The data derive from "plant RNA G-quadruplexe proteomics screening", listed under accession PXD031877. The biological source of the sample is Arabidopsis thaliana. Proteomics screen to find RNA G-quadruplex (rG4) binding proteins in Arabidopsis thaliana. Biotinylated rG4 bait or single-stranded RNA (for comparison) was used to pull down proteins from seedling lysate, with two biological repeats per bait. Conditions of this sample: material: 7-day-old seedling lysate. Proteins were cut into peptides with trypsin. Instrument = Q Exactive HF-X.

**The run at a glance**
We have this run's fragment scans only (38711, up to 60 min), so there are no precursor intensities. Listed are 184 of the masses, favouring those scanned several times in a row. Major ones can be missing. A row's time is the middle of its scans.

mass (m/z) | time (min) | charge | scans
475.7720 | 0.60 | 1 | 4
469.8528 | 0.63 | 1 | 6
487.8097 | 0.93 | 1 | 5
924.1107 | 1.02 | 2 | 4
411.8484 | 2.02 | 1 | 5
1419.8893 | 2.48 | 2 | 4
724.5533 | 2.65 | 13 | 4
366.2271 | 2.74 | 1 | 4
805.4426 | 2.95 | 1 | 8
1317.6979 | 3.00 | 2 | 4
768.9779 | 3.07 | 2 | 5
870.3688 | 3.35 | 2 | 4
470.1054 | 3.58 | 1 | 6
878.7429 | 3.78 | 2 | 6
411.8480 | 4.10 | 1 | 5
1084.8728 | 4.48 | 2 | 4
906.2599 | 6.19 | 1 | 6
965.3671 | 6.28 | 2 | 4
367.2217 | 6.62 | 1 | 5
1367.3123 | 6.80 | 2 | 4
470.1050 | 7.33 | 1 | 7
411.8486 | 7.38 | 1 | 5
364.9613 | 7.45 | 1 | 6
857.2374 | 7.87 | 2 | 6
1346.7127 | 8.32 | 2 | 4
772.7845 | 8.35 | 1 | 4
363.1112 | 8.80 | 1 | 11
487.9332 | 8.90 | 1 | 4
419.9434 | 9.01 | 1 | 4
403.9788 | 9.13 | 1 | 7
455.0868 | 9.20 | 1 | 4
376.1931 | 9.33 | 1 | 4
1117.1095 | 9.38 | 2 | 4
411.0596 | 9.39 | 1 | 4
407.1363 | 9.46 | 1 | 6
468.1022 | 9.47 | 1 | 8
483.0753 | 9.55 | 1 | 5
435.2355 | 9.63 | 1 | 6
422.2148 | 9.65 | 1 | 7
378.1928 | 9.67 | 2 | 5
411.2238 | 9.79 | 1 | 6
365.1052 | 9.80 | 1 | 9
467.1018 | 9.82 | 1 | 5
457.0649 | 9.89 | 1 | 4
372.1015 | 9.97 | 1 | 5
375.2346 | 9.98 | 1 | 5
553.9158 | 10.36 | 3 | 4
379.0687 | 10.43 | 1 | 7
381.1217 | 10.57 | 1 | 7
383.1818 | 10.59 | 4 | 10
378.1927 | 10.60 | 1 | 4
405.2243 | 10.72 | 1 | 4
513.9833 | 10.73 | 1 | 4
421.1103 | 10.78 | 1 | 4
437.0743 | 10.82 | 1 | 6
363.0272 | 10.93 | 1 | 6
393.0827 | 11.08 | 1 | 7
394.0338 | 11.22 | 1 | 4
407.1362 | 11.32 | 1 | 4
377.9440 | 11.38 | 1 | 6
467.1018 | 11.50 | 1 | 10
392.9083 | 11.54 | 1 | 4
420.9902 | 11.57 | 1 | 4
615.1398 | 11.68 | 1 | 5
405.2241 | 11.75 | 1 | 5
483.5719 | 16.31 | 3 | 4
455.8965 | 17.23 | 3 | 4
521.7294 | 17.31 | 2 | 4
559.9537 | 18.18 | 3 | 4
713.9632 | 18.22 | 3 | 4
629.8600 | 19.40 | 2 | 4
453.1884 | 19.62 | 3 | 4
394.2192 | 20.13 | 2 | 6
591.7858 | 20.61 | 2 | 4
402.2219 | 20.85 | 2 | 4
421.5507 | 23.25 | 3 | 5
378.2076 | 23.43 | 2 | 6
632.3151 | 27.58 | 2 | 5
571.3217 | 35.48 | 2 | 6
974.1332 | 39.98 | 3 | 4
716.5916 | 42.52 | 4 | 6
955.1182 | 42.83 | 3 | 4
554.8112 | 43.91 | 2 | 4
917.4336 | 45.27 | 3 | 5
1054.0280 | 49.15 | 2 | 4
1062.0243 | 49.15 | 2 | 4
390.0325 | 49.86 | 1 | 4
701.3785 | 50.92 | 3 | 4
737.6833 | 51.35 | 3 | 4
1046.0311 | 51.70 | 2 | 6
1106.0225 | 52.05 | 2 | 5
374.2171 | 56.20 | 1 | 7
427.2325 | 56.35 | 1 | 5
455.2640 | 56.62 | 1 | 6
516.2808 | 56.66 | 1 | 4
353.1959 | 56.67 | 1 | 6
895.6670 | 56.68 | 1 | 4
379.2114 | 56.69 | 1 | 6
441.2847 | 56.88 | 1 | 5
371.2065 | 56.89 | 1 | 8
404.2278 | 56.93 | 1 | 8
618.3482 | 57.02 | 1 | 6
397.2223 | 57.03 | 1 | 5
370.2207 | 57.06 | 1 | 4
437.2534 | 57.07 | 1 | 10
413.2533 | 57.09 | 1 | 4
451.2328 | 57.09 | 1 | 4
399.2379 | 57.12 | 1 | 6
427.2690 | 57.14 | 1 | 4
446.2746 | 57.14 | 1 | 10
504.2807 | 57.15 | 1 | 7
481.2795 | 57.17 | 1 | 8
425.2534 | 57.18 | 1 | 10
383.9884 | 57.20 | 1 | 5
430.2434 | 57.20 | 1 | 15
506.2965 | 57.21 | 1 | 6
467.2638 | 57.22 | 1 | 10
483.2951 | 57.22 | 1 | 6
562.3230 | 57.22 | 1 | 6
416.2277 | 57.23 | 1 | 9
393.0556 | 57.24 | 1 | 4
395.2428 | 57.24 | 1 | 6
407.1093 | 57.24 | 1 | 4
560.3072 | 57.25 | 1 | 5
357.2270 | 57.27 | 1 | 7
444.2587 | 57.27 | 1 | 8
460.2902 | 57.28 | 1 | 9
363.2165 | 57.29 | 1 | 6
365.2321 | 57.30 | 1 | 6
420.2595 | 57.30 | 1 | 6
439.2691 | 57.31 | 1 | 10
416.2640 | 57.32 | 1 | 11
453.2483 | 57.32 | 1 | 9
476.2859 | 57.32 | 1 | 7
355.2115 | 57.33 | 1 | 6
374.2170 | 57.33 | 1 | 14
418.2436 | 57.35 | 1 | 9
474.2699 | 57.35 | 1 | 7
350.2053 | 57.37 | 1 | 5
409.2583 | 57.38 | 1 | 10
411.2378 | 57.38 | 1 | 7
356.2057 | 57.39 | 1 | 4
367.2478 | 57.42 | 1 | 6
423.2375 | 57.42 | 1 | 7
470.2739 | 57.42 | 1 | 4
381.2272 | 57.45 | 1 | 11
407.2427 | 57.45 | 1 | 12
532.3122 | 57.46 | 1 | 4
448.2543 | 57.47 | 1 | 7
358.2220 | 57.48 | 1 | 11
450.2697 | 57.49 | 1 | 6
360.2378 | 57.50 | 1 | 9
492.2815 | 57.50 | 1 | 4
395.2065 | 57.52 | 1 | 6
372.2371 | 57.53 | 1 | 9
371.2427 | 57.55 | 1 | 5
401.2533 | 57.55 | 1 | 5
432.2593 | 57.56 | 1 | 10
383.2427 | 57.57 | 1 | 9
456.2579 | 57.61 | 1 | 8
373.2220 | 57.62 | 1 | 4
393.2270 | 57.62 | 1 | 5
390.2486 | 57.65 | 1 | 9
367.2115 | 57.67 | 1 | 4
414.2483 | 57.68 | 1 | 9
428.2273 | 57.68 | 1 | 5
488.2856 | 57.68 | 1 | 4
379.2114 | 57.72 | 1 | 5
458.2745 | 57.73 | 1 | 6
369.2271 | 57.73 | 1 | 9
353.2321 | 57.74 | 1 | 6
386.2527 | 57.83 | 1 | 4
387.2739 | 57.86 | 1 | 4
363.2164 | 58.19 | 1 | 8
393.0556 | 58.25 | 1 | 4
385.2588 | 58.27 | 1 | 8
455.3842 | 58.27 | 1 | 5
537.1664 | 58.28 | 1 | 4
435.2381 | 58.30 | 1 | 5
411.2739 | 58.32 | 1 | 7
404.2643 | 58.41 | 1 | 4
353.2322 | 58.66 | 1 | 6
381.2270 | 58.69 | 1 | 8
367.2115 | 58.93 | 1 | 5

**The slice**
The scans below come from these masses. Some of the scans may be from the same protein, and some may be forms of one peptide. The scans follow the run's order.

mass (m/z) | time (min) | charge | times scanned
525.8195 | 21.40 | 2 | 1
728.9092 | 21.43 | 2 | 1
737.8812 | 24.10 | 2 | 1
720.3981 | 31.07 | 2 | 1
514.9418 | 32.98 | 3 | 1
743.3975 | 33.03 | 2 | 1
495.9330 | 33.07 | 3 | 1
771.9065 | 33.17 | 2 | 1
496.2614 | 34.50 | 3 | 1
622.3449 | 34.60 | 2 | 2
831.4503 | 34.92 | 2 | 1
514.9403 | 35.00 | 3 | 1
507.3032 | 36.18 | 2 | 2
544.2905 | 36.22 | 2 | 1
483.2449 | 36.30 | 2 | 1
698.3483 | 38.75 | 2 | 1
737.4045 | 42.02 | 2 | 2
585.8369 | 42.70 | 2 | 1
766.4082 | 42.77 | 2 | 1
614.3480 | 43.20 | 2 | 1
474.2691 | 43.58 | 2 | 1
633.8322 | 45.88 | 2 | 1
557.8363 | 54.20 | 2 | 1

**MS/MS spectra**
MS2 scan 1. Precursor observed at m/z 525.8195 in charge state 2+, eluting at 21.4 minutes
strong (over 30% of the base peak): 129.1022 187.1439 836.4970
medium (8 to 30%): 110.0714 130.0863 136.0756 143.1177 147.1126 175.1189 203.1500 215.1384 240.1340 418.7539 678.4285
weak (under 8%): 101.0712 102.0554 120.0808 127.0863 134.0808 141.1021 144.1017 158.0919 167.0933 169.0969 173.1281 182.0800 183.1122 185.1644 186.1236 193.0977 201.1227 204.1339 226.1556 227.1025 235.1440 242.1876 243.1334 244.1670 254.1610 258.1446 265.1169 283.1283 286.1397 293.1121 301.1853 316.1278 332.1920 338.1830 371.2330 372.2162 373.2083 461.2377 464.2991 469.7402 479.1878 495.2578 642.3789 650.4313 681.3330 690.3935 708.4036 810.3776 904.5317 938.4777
What each peak is: 147.11 y1 | 373.21 y3 | 836.50 y7 | 418.75 y7++ | 215.14 b2 | 678.43 b6 | 904.53 b8 | 129.10 y1-H2O | 130.09 y1-NH3 | 258.14 y2-H2O | 187.14 a2 | 650.43 a6 | 464.30 int. IPRP | 690.39 int. PRPIPE | 102.06 E immonium
Leading candidate: TIPRPIPEK
Confidence: 70%
Other candidates: other (30%)
Protein: Transmembrane 9 superfamily member 1 (TMN1, Q940G0), if the peptide is right

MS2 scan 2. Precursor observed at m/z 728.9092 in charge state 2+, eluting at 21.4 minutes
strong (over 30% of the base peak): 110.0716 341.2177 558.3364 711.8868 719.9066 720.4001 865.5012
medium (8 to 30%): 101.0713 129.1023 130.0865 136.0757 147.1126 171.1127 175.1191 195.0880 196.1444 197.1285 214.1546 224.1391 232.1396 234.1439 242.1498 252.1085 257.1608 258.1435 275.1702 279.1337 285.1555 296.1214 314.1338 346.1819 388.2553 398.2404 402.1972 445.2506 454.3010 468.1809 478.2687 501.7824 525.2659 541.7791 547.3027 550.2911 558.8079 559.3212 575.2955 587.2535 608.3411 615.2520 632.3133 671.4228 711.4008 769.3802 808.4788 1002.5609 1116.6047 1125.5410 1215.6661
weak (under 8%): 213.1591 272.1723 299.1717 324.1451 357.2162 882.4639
What each peak is: 175.12 y1 | 232.14 y2 | 346.18 y3 | 445.25 y4 | 558.34 y5 | 671.42 y6 | 808.48 y7 | 865.50 y8 | 1002.56 y9 | 501.78 y9++ | 1116.60 y10 | 558.81 y10++ | 1215.67 y11 | 608.34 y11++ | 242.15 b2 | 341.22 b3 | 550.29 y10-NH3++ | 224.14 b2-H2O | 575.30 b5-NH3 | 632.31 b6-NH3 | 769.38 b7-NH3 | 882.46 b8-NH3 | 101.07 a1 | 214.15 a2 | 719.91 precursor-H2O++ | 720.40 precursor-NH3++ | 195.09 int. HG | 213.16 int. LV | 252.11 int. NH | 110.07 H immonium
Leading candidate: QLVNHGHILVNGR
Confidence: 99%
Protein: Small ribosomal subunit protein uS4c (rps4, P56799)

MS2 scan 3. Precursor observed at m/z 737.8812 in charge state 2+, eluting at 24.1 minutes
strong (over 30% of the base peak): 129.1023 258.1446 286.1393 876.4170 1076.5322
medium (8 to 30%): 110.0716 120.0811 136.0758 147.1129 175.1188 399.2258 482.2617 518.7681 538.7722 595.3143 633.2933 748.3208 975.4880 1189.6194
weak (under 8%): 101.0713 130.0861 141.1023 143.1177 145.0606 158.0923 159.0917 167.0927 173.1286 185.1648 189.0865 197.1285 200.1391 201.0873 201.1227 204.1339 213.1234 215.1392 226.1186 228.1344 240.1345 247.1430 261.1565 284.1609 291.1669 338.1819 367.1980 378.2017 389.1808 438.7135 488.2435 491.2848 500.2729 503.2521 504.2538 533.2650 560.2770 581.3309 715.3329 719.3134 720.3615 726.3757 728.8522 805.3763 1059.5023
What each peak is: 175.12 y1 | 504.25 y4 | 633.29 y5 | 748.32 y6 | 876.42 y7 | 438.71 y7++ | 975.49 y8 | 488.24 y8++ | 1076.53 y9 | 538.77 y9++ | 1189.62 y10 | 595.31 y10++ | 286.14 b2 | 399.23 b3 | 500.27 b4 | 158.09 y1-NH3 | 1059.50 y9-NH3 | 482.26 b4-H2O | 581.33 b5-H2O | 145.06 a1 | 258.14 a2 | 173.13 int. TV-CO | 197.13 int. IT-H2O | 201.12 int. TV | 215.14 int. IT | 101.07 Q immonium
Leading candidate: (+57.02)-DIITVKDEQNSR
Confidence: 55%
Other candidates: D(+57.02)IITVKDEQNSR (15%); other (30%)
The site of the modification is ambiguous.
Protein: Small ribosomal subunit protein uS4c (rps4, P56799), if the peptide is right

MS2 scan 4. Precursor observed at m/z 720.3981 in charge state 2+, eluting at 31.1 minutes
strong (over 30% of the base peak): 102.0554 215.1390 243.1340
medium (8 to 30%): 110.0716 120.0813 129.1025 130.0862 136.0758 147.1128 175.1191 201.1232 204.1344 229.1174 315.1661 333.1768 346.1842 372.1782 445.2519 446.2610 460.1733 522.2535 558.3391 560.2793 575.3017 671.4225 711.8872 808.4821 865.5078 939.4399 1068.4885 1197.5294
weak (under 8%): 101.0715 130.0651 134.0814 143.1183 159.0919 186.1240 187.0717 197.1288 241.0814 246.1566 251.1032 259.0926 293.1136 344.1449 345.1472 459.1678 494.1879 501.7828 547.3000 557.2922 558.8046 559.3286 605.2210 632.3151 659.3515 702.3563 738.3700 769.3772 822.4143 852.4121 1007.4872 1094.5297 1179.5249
Against scan 2, this peptide measures about 17.02 Da lighter. The peaks in common include scan 2's y3, y4, y5, y6, y7, y8, y9++ and y10++.
What each peak is: 175.12 y1 | 346.18 y3 | 445.25 y4 | 558.34 y5 | 671.42 y6 | 808.48 y7 | 865.51 y8 | 501.78 y9++ | 558.80 y10++ | 575.30 b5 | 632.32 b6 | 769.38 b7 | 557.29 b5-H2O | 197.13 a2 | 547.30 a5 | 711.89 precursor-NH3++ | 101.07 Q immonium | 110.07 H immonium
Leading candidate: (-17.03)-QLVNHGHILVNGR
Confidence: 99%
Protein: Small ribosomal subunit protein uS4c (rps4, P56799)

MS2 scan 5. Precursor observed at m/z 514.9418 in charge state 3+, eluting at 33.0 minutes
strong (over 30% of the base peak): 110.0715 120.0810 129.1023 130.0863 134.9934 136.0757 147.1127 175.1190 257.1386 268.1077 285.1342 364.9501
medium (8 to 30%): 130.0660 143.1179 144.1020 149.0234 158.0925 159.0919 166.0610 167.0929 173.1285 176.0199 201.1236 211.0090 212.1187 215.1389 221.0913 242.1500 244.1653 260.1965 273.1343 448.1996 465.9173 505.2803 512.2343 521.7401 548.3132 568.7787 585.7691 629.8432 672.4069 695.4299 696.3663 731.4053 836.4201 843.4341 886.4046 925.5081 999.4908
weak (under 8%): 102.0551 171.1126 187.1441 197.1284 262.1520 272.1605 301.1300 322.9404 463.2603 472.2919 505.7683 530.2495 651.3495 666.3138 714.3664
What each peak is: 147.11 y1 | 260.20 y2 | 187.14 y3++ | 925.51 y7 | 463.26 y7++ | 548.31 y9++ | 629.84 y10++ | 465.92 y11+++ | 285.13 b2 | 448.20 b3 | 521.74 b8++ | 585.77 b9++ | 129.10 y1-H2O | 130.09 y1-NH3 | 257.14 a2 | 143.12 int. GL-CO | 171.11 int. GL | 197.13 int. LT-H2O | 215.14 int. LT | 221.09 int. YG | 242.15 int. QL | 272.16 int. GLT | 273.13 int. HY-CO | 301.13 int. HY | 102.06 E immonium | 110.07 H immonium | 120.08 F immonium | 136.08 Y immonium
Leading candidate: FHYGLTEH(+57.02)QLLK
Confidence: 70%
Other candidates: other (30%)
Protein: Small ribosomal subunit protein uS4c (rps4, P56799), if the peptide is right

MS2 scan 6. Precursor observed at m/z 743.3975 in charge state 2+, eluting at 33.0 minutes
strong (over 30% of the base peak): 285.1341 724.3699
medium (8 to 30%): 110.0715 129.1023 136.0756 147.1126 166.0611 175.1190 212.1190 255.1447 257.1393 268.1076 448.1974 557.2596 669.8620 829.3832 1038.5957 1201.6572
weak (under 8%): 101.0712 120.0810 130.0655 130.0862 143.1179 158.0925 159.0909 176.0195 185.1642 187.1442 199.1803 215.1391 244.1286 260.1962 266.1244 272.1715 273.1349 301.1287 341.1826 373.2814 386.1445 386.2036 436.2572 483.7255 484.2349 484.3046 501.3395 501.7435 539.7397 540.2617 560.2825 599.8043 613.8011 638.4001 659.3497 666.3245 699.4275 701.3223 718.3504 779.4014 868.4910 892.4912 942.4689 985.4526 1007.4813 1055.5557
What each peak is: 147.11 y1 | 260.20 y2 | 373.28 y3 | 501.34 y4 | 638.40 y5 | 868.49 y7 | 1038.60 y9 | 1201.66 y10 | 669.86 y11++ | 285.13 b2 | 448.20 b3 | 985.45 b8 | 557.26 b9++ | 613.80 b10++ | 129.10 y1-H2O | 130.09 y1-NH3 | 257.14 a2 | 187.14 int. LT-CO | 215.14 int. LT | 266.12 int. HQ | 273.13 int. HY-CO | 301.13 int. HY | 101.07 Q immonium | 110.07 H immonium | 120.08 F immonium | 136.08 Y immonium
Leading candidate: FHYGLTEHQLLK
Confidence: 99%
Protein: Small ribosomal subunit protein uS4c (rps4, P56799)

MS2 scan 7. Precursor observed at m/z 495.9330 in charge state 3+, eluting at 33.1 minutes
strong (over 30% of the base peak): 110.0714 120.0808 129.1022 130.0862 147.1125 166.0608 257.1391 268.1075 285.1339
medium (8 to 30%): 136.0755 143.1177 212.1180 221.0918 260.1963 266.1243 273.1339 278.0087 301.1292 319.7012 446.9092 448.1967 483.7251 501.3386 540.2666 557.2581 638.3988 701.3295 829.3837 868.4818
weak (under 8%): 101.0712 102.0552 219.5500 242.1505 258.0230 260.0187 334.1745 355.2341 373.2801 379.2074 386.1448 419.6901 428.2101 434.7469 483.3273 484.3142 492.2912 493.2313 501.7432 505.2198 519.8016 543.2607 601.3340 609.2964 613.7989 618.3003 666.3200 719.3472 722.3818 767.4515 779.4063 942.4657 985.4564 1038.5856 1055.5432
The same neutral mass as scan 6, at another charge and at about the same time. The peaks in common include scan 6's b10++, y1, y2, y3, y4, y5, y7 and y9.
What each peak is: 147.11 y1 | 260.20 y2 | 373.28 y3 | 501.34 y4 | 638.40 y5 | 319.70 y5++ | 767.45 y6 | 868.48 y7 | 434.75 y7++ | 1038.59 y9 | 519.80 y9++ | 601.33 y10++ | 446.91 y11+++ | 285.13 b2 | 448.20 b3 | 505.22 b4 | 618.30 b5 | 719.35 b6 | 985.46 b8 | 493.23 b8++ | 557.26 b9++ | 613.80 b10++ | 129.10 y1-H2O | 130.09 y1-NH3 | 483.33 y4-H2O | 484.31 y4-NH3 | 701.33 b6-H2O | 257.14 a2 | 221.09 int. YG | 242.15 int. QL | 266.12 int. HQ | 273.13 int. HY-CO | 301.13 int. HY | 334.17 int. YGL | 355.23 int. QLL | 379.21 int. HQL | 492.29 int. HQLL | 101.07 Q immonium | 102.06 E immonium | 110.07 H immonium | 120.08 F immonium | 136.08 Y immonium
Leading candidate: FHYGLTEHQLLK
Confidence: 99%
Protein: Small ribosomal subunit protein uS4c (rps4, P56799)

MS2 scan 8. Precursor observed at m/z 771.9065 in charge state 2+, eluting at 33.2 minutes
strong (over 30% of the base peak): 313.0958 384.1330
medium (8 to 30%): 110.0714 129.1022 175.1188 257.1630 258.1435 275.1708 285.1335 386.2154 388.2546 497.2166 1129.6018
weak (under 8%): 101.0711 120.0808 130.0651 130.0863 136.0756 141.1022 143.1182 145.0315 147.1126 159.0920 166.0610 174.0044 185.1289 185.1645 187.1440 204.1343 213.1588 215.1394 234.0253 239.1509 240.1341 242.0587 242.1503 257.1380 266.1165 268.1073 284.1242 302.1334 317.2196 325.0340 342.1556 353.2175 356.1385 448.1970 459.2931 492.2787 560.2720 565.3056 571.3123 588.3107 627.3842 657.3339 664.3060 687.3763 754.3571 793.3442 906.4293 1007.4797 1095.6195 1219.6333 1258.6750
What each peak is: 147.11 y1 | 1095.62 y9 | 1258.68 y10 | 285.13 b2 | 448.20 b3 | 129.10 y1-H2O | 130.09 y1-NH3 | 257.14 a2 | 101.07 Q immonium | 110.07 H immonium | 120.08 F immonium | 136.08 Y immonium
Leading candidate: FHYGLTEH(+57.02)QLLK
Confidence: 25%
Other candidates: FHYGLTE(+57.02)HQLLK (5%); other (70%)
The site of the modification is ambiguous.
Protein: Small ribosomal subunit protein uS4c (rps4, P56799), if the peptide is right

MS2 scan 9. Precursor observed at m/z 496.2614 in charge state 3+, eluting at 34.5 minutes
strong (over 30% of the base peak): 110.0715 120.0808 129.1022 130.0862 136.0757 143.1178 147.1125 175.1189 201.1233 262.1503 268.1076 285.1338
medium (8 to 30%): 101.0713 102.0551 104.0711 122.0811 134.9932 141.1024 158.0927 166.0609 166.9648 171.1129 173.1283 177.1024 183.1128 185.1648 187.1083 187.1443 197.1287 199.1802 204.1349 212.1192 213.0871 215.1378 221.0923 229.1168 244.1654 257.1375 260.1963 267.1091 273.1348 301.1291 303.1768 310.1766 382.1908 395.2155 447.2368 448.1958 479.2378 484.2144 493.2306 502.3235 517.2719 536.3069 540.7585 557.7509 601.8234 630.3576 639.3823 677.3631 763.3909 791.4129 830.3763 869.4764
Relative to scan 6, this peptide measures about 0.98 Da heavier. The peaks in common include scan 6's b2, b3, y1 and y2. Shifted by that mass, divided by the ion's charge: that scan's b9++ to 557.75, y4 to 502.32, y5 to 639.38, y7 to 869.48.
What each peak is: 147.11 y1 | 260.20 y2 | 187.14 y3++ | 502.32 y4 | 639.38 y5 | 869.48 y7 | 601.82 y10++ | 447.24 y11+++ | 285.13 b2 | 448.20 b3 | 493.23 b8++ | 557.75 b9++ | 129.10 y1-H2O | 130.09 y1-NH3 | 830.38 b7-H2O | 257.14 a2 | 143.12 int. GL-CO | 171.11 int. GL | 197.13 int. LT-H2O | 215.14 int. LT | 221.09 int. YG | 267.11 int. EH | 273.13 int. HY-CO | 301.13 int. HY | 102.06 E immonium | 110.07 H immonium | 120.08 F immonium | 136.08 Y immonium
Leading candidate: FHYGLTEHQ(+0.98)LLK
Confidence: 99%
Protein: Small ribosomal subunit protein uS4c (rps4, P56799)

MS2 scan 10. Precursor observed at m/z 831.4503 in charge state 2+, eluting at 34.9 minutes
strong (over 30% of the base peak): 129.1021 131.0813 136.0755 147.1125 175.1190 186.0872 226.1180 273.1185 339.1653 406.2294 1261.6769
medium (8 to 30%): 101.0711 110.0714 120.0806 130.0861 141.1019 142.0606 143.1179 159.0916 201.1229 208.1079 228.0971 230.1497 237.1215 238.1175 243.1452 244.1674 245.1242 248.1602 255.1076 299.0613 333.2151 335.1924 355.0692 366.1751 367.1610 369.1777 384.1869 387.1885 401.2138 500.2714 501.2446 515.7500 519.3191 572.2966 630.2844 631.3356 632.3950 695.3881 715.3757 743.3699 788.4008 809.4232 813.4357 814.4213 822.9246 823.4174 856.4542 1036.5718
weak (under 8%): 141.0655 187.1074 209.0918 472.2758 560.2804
What each peak is: 147.11 y1 | 248.16 y2 | 335.19 y3 | 406.23 y4 | 632.40 y6 | 1036.57 y9 | 1261.68 y11 | 631.34 y11++ | 695.39 y12++ | 273.12 b2 | 401.21 b3 | 515.75 b8++ | 572.30 b9++ | 129.10 y1-H2O | 130.09 y1-NH3 | 230.15 y2-H2O | 255.11 b2-H2O | 384.19 b3-NH3 | 131.08 a1 | 245.12 a2 | 822.92 precursor-NH3++ | 226.12 int. PQ | 243.15 int. NK | 501.24 int. PQFQ | 630.28 int. PQFQE | 743.37 int. PQFQEI | 101.07 Q immonium | 120.08 F immonium
Leading candidate: (+57.02)-TNKPQFQEIIASTK
Confidence: 65%
Other candidates: other (35%)
Protein: ATP synthase subunit alpha, chloroplastic (atpA, P56757), if the peptide is right

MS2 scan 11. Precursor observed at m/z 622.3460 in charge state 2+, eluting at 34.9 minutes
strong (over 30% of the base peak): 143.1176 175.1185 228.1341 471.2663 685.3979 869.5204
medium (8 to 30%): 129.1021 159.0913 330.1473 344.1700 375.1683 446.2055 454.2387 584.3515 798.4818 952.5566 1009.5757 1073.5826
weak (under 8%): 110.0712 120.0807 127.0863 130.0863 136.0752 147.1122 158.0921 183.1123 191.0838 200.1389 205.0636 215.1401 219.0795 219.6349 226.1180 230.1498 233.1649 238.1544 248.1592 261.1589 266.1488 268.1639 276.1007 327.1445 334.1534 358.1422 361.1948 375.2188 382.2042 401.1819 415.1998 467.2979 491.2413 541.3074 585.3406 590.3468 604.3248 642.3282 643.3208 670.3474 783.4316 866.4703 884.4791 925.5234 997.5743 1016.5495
What each peak is: 175.12 y1 | 471.27 y4 | 584.35 y5 | 685.40 y6 | 798.48 y7 | 869.52 y8 | 1016.55 y9 | 1073.58 y10 | 228.13 b2 | 375.17 b3 | 446.21 b4 | 158.09 y1-NH3 | 454.24 y4-NH3 | 952.56 y9-CH4SO | 1009.58 y10-CH4SO | 642.33 b6-H2O | 143.12 a1 | 200.14 a2 | 590.35 precursor-CH4SO++ | 191.08 int. M(+15.99)A-CO | 205.06 int. GM(+15.99) | 215.14 int. LT | 219.08 int. M(+15.99)A | 226.12 int. PQ | 276.10 int. GM(+15.99)A
Leading candidate: (+57.02)-LGM(+15.99)ALTIPQAR
Confidence: 85%
Other candidates: other (15%)
Protein: Small ribosomal subunit protein uS4c (rps4, P56799)

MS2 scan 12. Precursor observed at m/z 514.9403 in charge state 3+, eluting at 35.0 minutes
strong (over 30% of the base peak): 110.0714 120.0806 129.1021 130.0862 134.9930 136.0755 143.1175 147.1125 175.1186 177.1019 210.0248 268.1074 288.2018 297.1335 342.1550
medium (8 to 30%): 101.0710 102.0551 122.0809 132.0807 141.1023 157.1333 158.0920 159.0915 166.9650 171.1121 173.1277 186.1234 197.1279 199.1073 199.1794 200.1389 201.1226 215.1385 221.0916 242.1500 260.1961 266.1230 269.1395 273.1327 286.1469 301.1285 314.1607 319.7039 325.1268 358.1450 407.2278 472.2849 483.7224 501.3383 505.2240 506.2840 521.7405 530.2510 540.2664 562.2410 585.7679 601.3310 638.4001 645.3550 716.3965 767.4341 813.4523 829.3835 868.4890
What each peak is: 147.11 y1 | 260.20 y2 | 501.34 y4 | 638.40 y5 | 319.70 y5++ | 767.43 y6 | 868.49 y7 | 601.33 y10++ | 342.16 b2 | 505.22 b3 | 562.24 b4 | 521.74 b8++ | 585.77 b9++ | 129.10 y1-H2O | 130.09 y1-NH3 | 314.16 a2 | 101.07 Q immonium | 102.06 E immonium | 110.07 H immonium | 120.08 F immonium | 136.08 Y immonium
Leading candidate: FH(+57.02)YGLTEHQLLK
Confidence: 40%
Other candidates: (+57.02)-FHYGLTEHQLLK (35%); other (25%)
The site of the modification is ambiguous.
Protein: Small ribosomal subunit protein uS4c (rps4, P56799), if the peptide is right

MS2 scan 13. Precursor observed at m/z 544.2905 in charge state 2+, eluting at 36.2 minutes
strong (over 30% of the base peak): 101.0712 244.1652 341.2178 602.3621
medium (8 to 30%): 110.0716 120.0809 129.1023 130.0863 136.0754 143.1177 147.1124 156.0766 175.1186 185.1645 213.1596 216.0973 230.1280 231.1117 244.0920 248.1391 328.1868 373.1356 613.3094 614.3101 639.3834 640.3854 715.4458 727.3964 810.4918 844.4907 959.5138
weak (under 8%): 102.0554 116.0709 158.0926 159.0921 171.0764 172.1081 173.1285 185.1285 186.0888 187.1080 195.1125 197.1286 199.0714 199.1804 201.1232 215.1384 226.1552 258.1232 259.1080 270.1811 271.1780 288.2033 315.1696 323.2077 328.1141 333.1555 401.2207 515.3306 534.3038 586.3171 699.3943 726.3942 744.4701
What each peak is: 175.12 y1 | 288.20 y2 | 515.33 y4 | 602.36 y5 | 715.45 y6 | 844.49 y7 | 959.51 y8 | 244.09 b2 | 373.14 b3 | 158.09 y1-NH3 | 271.18 y2-NH3 | 101.07 a1 | 216.10 a2 | 341.22 int. NII | 102.06 E immonium
Leading candidate: (+57.02)-ADEISNIIR
Confidence: 85%
Other candidates: other (15%)
Protein: ATP synthase subunit alpha, chloroplastic (atpA, P56757)

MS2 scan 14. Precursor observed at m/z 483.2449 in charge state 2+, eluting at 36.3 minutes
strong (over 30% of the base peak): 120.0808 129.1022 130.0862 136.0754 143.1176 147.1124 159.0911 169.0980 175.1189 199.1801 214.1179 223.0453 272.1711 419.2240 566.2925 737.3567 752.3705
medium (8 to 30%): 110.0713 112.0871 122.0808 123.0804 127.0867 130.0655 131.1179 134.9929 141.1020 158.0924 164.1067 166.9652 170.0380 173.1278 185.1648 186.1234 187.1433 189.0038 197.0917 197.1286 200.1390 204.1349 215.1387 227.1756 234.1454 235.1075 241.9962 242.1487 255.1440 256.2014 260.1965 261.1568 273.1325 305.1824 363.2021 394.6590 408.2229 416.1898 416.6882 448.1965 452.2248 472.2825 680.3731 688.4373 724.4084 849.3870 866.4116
What each peak is: 147.11 y1 | 234.15 y2 | 305.18 y3 | 419.22 y4 | 566.29 y5 | 752.37 y6 | 866.41 y7 | 214.12 b2 | 129.10 y1-H2O | 130.09 y1-NH3 | 849.39 y7-NH3 | 197.09 b2-NH3 | 186.12 a2 | 448.20 int. NWF | 120.08 F immonium | 159.09 W immonium
Leading candidate: VNWFNASK
Confidence: 99%
Protein: Cold shock protein 1 (CSP1, O65639)

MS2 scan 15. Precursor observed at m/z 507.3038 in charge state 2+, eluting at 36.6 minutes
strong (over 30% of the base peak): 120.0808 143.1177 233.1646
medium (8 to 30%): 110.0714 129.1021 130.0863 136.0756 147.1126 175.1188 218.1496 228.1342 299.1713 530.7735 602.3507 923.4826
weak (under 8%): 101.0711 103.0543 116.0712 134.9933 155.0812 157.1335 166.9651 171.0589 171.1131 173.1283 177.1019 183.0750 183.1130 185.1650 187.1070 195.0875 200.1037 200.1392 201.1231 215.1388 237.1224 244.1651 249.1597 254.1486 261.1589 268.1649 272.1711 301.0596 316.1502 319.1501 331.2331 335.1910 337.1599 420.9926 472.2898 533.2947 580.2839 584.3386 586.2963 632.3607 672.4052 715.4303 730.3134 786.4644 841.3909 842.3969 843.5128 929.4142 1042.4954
What each peak is: 147.11 y1 | 335.19 y3 | 602.35 y6 | 715.43 y7 | 786.46 y8 | 171.11 b1 | 228.13 b2 | 299.17 b3 | 129.10 y1-H2O | 130.09 y1-NH3 | 584.34 y6-H2O | 143.12 a1 | 200.14 a2 | 268.16 int. LPG
Leading candidate: (+57.02)-LGALPGLTSK
Confidence: 90%
Protein: Small ribosomal subunit protein uS4c (rps4, P56799)

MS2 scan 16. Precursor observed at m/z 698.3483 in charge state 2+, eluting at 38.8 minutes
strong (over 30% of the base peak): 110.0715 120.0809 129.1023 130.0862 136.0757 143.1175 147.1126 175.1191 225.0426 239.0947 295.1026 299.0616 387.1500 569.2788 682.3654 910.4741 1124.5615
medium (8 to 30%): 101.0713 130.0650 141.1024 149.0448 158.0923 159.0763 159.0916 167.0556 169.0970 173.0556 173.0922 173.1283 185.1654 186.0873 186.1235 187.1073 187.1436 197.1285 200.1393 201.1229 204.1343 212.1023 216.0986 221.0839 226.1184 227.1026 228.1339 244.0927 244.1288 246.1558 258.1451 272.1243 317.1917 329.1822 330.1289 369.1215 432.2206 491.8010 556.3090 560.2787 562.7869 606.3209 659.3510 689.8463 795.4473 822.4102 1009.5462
What each peak is: 175.12 y1 | 246.16 y2 | 317.19 y3 | 432.22 y4 | 569.28 y5 | 682.37 y6 | 795.45 y7 | 910.47 y8 | 1009.55 y9 | 1124.56 y10 | 562.79 y10++ | 173.06 b2 | 272.12 b3 | 387.15 b4 | 158.09 y1-NH3 | 244.13 a3 | 330.13 int. DVD | 110.07 H immonium
Leading candidate: DGVDVDLLHDAAR
Confidence: 99%
Protein: Sm-like protein LSM2 (LSM2, Q1H595)

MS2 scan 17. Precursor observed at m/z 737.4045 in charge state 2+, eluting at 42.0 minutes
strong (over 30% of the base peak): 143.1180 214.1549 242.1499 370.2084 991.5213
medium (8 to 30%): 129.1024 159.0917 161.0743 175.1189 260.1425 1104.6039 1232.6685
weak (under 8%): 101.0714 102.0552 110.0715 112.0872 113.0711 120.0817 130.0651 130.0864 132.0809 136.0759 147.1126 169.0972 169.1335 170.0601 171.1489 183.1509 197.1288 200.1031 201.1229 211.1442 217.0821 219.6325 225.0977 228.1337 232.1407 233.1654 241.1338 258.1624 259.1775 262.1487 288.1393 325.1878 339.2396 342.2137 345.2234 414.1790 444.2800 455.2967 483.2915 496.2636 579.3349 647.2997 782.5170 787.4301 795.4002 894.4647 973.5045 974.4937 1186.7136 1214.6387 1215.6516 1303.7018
What each peak is: 175.12 y1 | 232.14 y2 | 345.22 y3 | 795.40 y7 | 894.46 y8 | 991.52 y9 | 496.26 y9++ | 1104.60 y10 | 1232.67 y11 | 1303.70 y12 | 242.15 b2 | 370.21 b3 | 483.29 b4 | 973.50 y9-H2O | 974.49 y9-NH3 | 143.12 a1 | 214.15 a2 | 342.21 a3 | 455.30 a4 | 169.13 int. PV-CO | 183.15 int. IP-CO | 197.13 int. PV | 200.10 int. AQ | 211.14 int. IP | 217.08 int. SE | 647.30 int. PVSEAY | 101.07 Q immonium | 102.06 E immonium | 112.09 R-NH3 immonium | 136.08 Y immonium
Leading candidate: (+57.02)-IAQIPVSEAYLGR
Confidence: 85%
Other candidates: other (15%)
Protein: ATP synthase subunit alpha, chloroplastic (atpA, P56757)

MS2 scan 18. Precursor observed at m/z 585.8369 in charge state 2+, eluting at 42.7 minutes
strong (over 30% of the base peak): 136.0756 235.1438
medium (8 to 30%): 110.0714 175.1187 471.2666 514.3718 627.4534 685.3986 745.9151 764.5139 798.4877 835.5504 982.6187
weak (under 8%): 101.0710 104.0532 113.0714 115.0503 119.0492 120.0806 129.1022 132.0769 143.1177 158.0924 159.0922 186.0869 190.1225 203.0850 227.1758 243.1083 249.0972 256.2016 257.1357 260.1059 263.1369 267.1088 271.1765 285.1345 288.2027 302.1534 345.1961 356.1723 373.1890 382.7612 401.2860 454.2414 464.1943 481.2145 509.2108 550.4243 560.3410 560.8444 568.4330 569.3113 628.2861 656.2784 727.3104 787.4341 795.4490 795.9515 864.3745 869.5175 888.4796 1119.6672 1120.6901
Against scan 11, the neutral mass is about 73.02 Da lighter. Shared peaks include that scan's y1, y4, y6, y7 and y8. Moved by the same mass: scan 11's b3 to 302.15, b4 to 373.19.
What each peak is: 175.12 y1 | 471.27 y4 | 685.40 y6 | 798.49 y7 | 869.52 y8 | 302.15 b3 | 373.19 b4 | 158.09 y1-NH3 | 454.24 y4-NH3 | 569.31 b6-H2O | 143.12 a2 | 345.20 a4 | 101.07 Q immonium | 104.05 M immonium
Leading candidate: LGMALTIPQAR
Confidence: 99%
Protein: Small ribosomal subunit protein uS4c (rps4, P56799)
Probably mixed in: YVGGQEHFAHLLILR/3 at m/z 584.99, with 263.14 b2 | 288.20 y2 | 401.29 y3 | 514.37 y4 | 627.45 y5 | 764.51 y6 | 835.55 y7 | 982.62 y8

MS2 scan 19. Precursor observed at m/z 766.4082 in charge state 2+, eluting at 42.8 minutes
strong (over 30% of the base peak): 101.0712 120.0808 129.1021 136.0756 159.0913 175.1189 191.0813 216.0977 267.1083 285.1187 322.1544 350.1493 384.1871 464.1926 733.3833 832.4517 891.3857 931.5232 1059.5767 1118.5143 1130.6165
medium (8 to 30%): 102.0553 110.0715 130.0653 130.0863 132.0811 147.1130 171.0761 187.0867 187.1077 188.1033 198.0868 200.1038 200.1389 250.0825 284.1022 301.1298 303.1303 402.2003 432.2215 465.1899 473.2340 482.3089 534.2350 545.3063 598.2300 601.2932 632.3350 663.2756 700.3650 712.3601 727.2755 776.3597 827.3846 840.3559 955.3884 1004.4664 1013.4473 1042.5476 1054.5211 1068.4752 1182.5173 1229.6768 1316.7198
What each peak is: 175.12 y1 | 432.22 y3 | 545.31 y4 | 632.34 y5 | 733.38 y6 | 832.45 y7 | 931.52 y8 | 1059.58 y9 | 1130.62 y10 | 1229.68 y11 | 1316.72 y12 | 216.10 b2 | 303.13 b3 | 402.20 b4 | 473.23 b5 | 601.29 b6 | 700.37 b7 | 1042.55 y9-NH3 | 198.09 b2-H2O | 285.12 b3-H2O | 384.19 b4-H2O | 101.07 a1 | 188.10 a2 | 187.11 int. SV | 200.10 int. AQ | 102.06 E immonium
Leading candidate: (+57.02)-ASSVAQVVTSLQER
Confidence: 70%
Other candidates: other (30%)
Protein: ATP synthase subunit alpha, chloroplastic (atpA, P56757), if the peptide is right

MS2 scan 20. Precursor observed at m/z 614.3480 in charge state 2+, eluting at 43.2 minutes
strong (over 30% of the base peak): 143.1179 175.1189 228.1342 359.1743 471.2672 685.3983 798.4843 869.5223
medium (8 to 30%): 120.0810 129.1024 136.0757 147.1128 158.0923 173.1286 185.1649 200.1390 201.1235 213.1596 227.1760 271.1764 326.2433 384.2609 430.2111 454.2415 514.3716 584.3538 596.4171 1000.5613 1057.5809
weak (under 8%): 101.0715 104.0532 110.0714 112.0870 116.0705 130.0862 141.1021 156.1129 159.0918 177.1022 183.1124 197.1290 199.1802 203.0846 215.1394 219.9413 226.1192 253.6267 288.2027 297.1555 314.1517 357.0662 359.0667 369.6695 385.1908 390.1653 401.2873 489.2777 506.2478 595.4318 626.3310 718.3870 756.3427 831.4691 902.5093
Compared with scan 18, this peptide measures about 57.02 Da heavier. Shared peaks include that scan's y1, y4, y6, y7 and y8. Moved by the same mass: scan 18's b3 to 359.17, b4 to 430.21.
What each peak is: 175.12 y1 | 471.27 y4 | 584.35 y5 | 685.40 y6 | 798.48 y7 | 869.52 y8 | 1000.56 y9 | 1057.58 y10 | 228.13 b2 | 359.17 b3 | 430.21 b4 | 158.09 y1-NH3 | 454.24 y4-NH3 | 626.33 b6-H2O | 143.12 a1 | 200.14 a2 | 197.13 int. LT-H2O | 203.08 int. MA | 215.14 int. LT | 226.12 int. PQ | 297.16 int. PQA | 101.07 Q immonium | 104.05 M immonium | 112.09 R-NH3 immonium
Leading candidate: (+57.02)-LGMALTIPQAR
Confidence: 90%
Protein: Small ribosomal subunit protein uS4c (rps4, P56799)

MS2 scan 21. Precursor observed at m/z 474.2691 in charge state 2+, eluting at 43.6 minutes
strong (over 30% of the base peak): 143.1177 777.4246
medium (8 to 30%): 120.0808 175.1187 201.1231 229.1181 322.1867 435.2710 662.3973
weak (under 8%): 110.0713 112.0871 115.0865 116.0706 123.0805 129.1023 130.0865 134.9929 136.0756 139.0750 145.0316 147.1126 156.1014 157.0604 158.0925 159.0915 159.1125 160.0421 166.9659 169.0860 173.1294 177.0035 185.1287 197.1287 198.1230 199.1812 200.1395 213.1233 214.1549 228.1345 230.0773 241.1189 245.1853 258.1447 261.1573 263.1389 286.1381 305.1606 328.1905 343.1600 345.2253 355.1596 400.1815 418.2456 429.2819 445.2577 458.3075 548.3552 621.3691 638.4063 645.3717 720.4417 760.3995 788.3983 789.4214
What each peak is: 175.12 y1 | 322.19 y2 | 435.27 y3 | 548.36 y4 | 662.40 y5 | 777.42 y6 | 286.14 b2 | 400.18 b3 | 158.09 y1-NH3 | 305.16 y2-NH3 | 418.25 y3-NH3 | 645.37 y5-NH3 | 760.40 y6-NH3 | 143.12 a1 | 258.14 a2 | 200.14 int. NI-CO | 228.13 int. NI | 230.08 int. DN | 261.16 int. LF | 343.16 int. DNI | 112.09 R-NH3 immonium | 120.08 F immonium
Leading candidate: (+57.02)-LDNILFR
Confidence: 90%
Protein: Small ribosomal subunit protein uS4c (rps4, P56799)

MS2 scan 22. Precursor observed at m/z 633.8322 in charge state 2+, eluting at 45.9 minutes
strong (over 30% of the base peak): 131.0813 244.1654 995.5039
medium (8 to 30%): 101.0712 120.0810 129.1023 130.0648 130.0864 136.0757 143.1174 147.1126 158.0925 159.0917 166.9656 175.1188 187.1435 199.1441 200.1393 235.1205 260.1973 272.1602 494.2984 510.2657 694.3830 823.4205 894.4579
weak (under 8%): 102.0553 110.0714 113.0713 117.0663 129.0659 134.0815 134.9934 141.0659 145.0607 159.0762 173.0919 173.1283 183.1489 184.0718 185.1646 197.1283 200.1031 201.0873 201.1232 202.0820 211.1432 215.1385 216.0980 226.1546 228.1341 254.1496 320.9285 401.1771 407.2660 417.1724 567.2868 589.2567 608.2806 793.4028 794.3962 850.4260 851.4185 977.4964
What each peak is: 147.11 y1 | 260.20 y2 | 407.27 y3 | 494.30 y4 | 694.38 y6 | 823.42 y7 | 894.46 y8 | 995.50 y9 | 159.08 b1 | 272.16 b2 | 129.10 y1-H2O | 130.09 y1-NH3 | 977.50 y9-H2O | 254.15 b2-H2O | 131.08 a1 | 244.17 a2 | 173.09 int. TA | 187.14 int. LT-CO | 197.13 int. LT-H2O | 201.09 int. AE | 215.14 int. LT | 102.06 E immonium | 120.08 F immonium
Leading candidate: (+57.02)-TLTAEAESFLK
Confidence: 70%
Other candidates: other (30%)
Protein: ATP synthase subunit alpha, chloroplastic (atpA, P56757), if the peptide is right

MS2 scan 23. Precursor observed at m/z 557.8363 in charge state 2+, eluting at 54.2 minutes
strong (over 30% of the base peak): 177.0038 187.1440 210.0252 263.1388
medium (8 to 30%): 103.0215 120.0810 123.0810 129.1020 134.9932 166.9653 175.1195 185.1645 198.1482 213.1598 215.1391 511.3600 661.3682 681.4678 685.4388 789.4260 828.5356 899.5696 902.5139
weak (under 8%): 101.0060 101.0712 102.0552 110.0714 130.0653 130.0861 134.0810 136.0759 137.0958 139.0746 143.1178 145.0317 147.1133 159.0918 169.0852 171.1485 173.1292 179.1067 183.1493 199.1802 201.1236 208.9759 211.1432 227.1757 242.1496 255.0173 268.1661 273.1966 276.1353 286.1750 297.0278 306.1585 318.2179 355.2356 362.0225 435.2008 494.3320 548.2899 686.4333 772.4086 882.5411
What each peak is: 175.12 y1 | 306.16 y2 | 435.20 y3 | 548.29 y4 | 661.37 y5 | 789.43 y6 | 902.51 y7 | 213.16 b2 | 772.41 y6-NH3 | 185.16 a2 | 101.07 Q immonium | 102.06 E immonium
Leading candidate: VLLQLLEMR
Confidence: 99%
Protein: Small ribosomal subunit protein uS4c (rps4, P56799)

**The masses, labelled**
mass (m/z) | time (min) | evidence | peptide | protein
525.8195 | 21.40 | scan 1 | TIPRPIPEK (uncertain) | TMN1, if the peptide is right
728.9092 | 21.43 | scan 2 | QLVNHGHILVNGR | rps4
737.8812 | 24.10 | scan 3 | (+57.02)-DIITVKDEQNSR (uncertain) | rps4, if the peptide is right
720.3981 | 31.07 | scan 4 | (-17.03)-QLVNHGHILVNGR | rps4
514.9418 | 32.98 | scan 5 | FHYGLTEH(+57.02)QLLK (uncertain) | rps4, if the peptide is right
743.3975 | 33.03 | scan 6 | FHYGLTEHQLLK | rps4
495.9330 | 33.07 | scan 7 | FHYGLTEHQLLK | rps4
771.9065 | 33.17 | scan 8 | FHYGLTEH(+57.02)QLLK (only a guess) | rps4, if the peptide is right
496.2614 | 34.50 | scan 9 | FHYGLTEHQ(+0.98)LLK | rps4
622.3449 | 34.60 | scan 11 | (+57.02)-LGM(+15.99)ALTIPQAR | rps4
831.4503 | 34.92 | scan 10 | (+57.02)-TNKPQFQEIIASTK (uncertain) | atpA, if the peptide is right
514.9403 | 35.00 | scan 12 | FH(+57.02)YGLTEHQLLK (only a guess) | rps4, if the peptide is right
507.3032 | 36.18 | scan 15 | (+57.02)-LGALPGLTSK | rps4
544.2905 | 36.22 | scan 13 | (+57.02)-ADEISNIIR | atpA
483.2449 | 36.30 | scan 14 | VNWFNASK | CSP1
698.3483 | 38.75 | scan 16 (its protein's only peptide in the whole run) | DGVDVDLLHDAAR | LSM2 (rests on one peptide)
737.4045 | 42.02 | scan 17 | (+57.02)-IAQIPVSEAYLGR | atpA
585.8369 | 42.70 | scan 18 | LGMALTIPQAR | rps4
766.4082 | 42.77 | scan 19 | (+57.02)-ASSVAQVVTSLQER (uncertain) | atpA, if the peptide is right
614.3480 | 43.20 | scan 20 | (+57.02)-LGMALTIPQAR | rps4
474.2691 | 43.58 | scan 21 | (+57.02)-LDNILFR | rps4
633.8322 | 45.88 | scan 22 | (+57.02)-TLTAEAESFLK (uncertain) | atpA, if the peptide is right
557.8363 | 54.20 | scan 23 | VLLQLLEMR | rps4

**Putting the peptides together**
- Scans 2, 4, 6, 7, 9, 11, 15, 18, 20, 21 and 23: 6 peptides of Small ribosomal subunit protein uS4c (rps4, P56799). These scans cover residues 15-24, 56-67 and 82-121 of its 201 residues. Scans 3, 5, 8 and 12 may belong here too.
- Scans 13 and 17: 2 peptides of ATP synthase subunit alpha, chloroplastic (atpA, P56757). These scans cover residues 6-14 and 95-107 of its 507 residues. Scans 10, 19 and 22 may belong here too.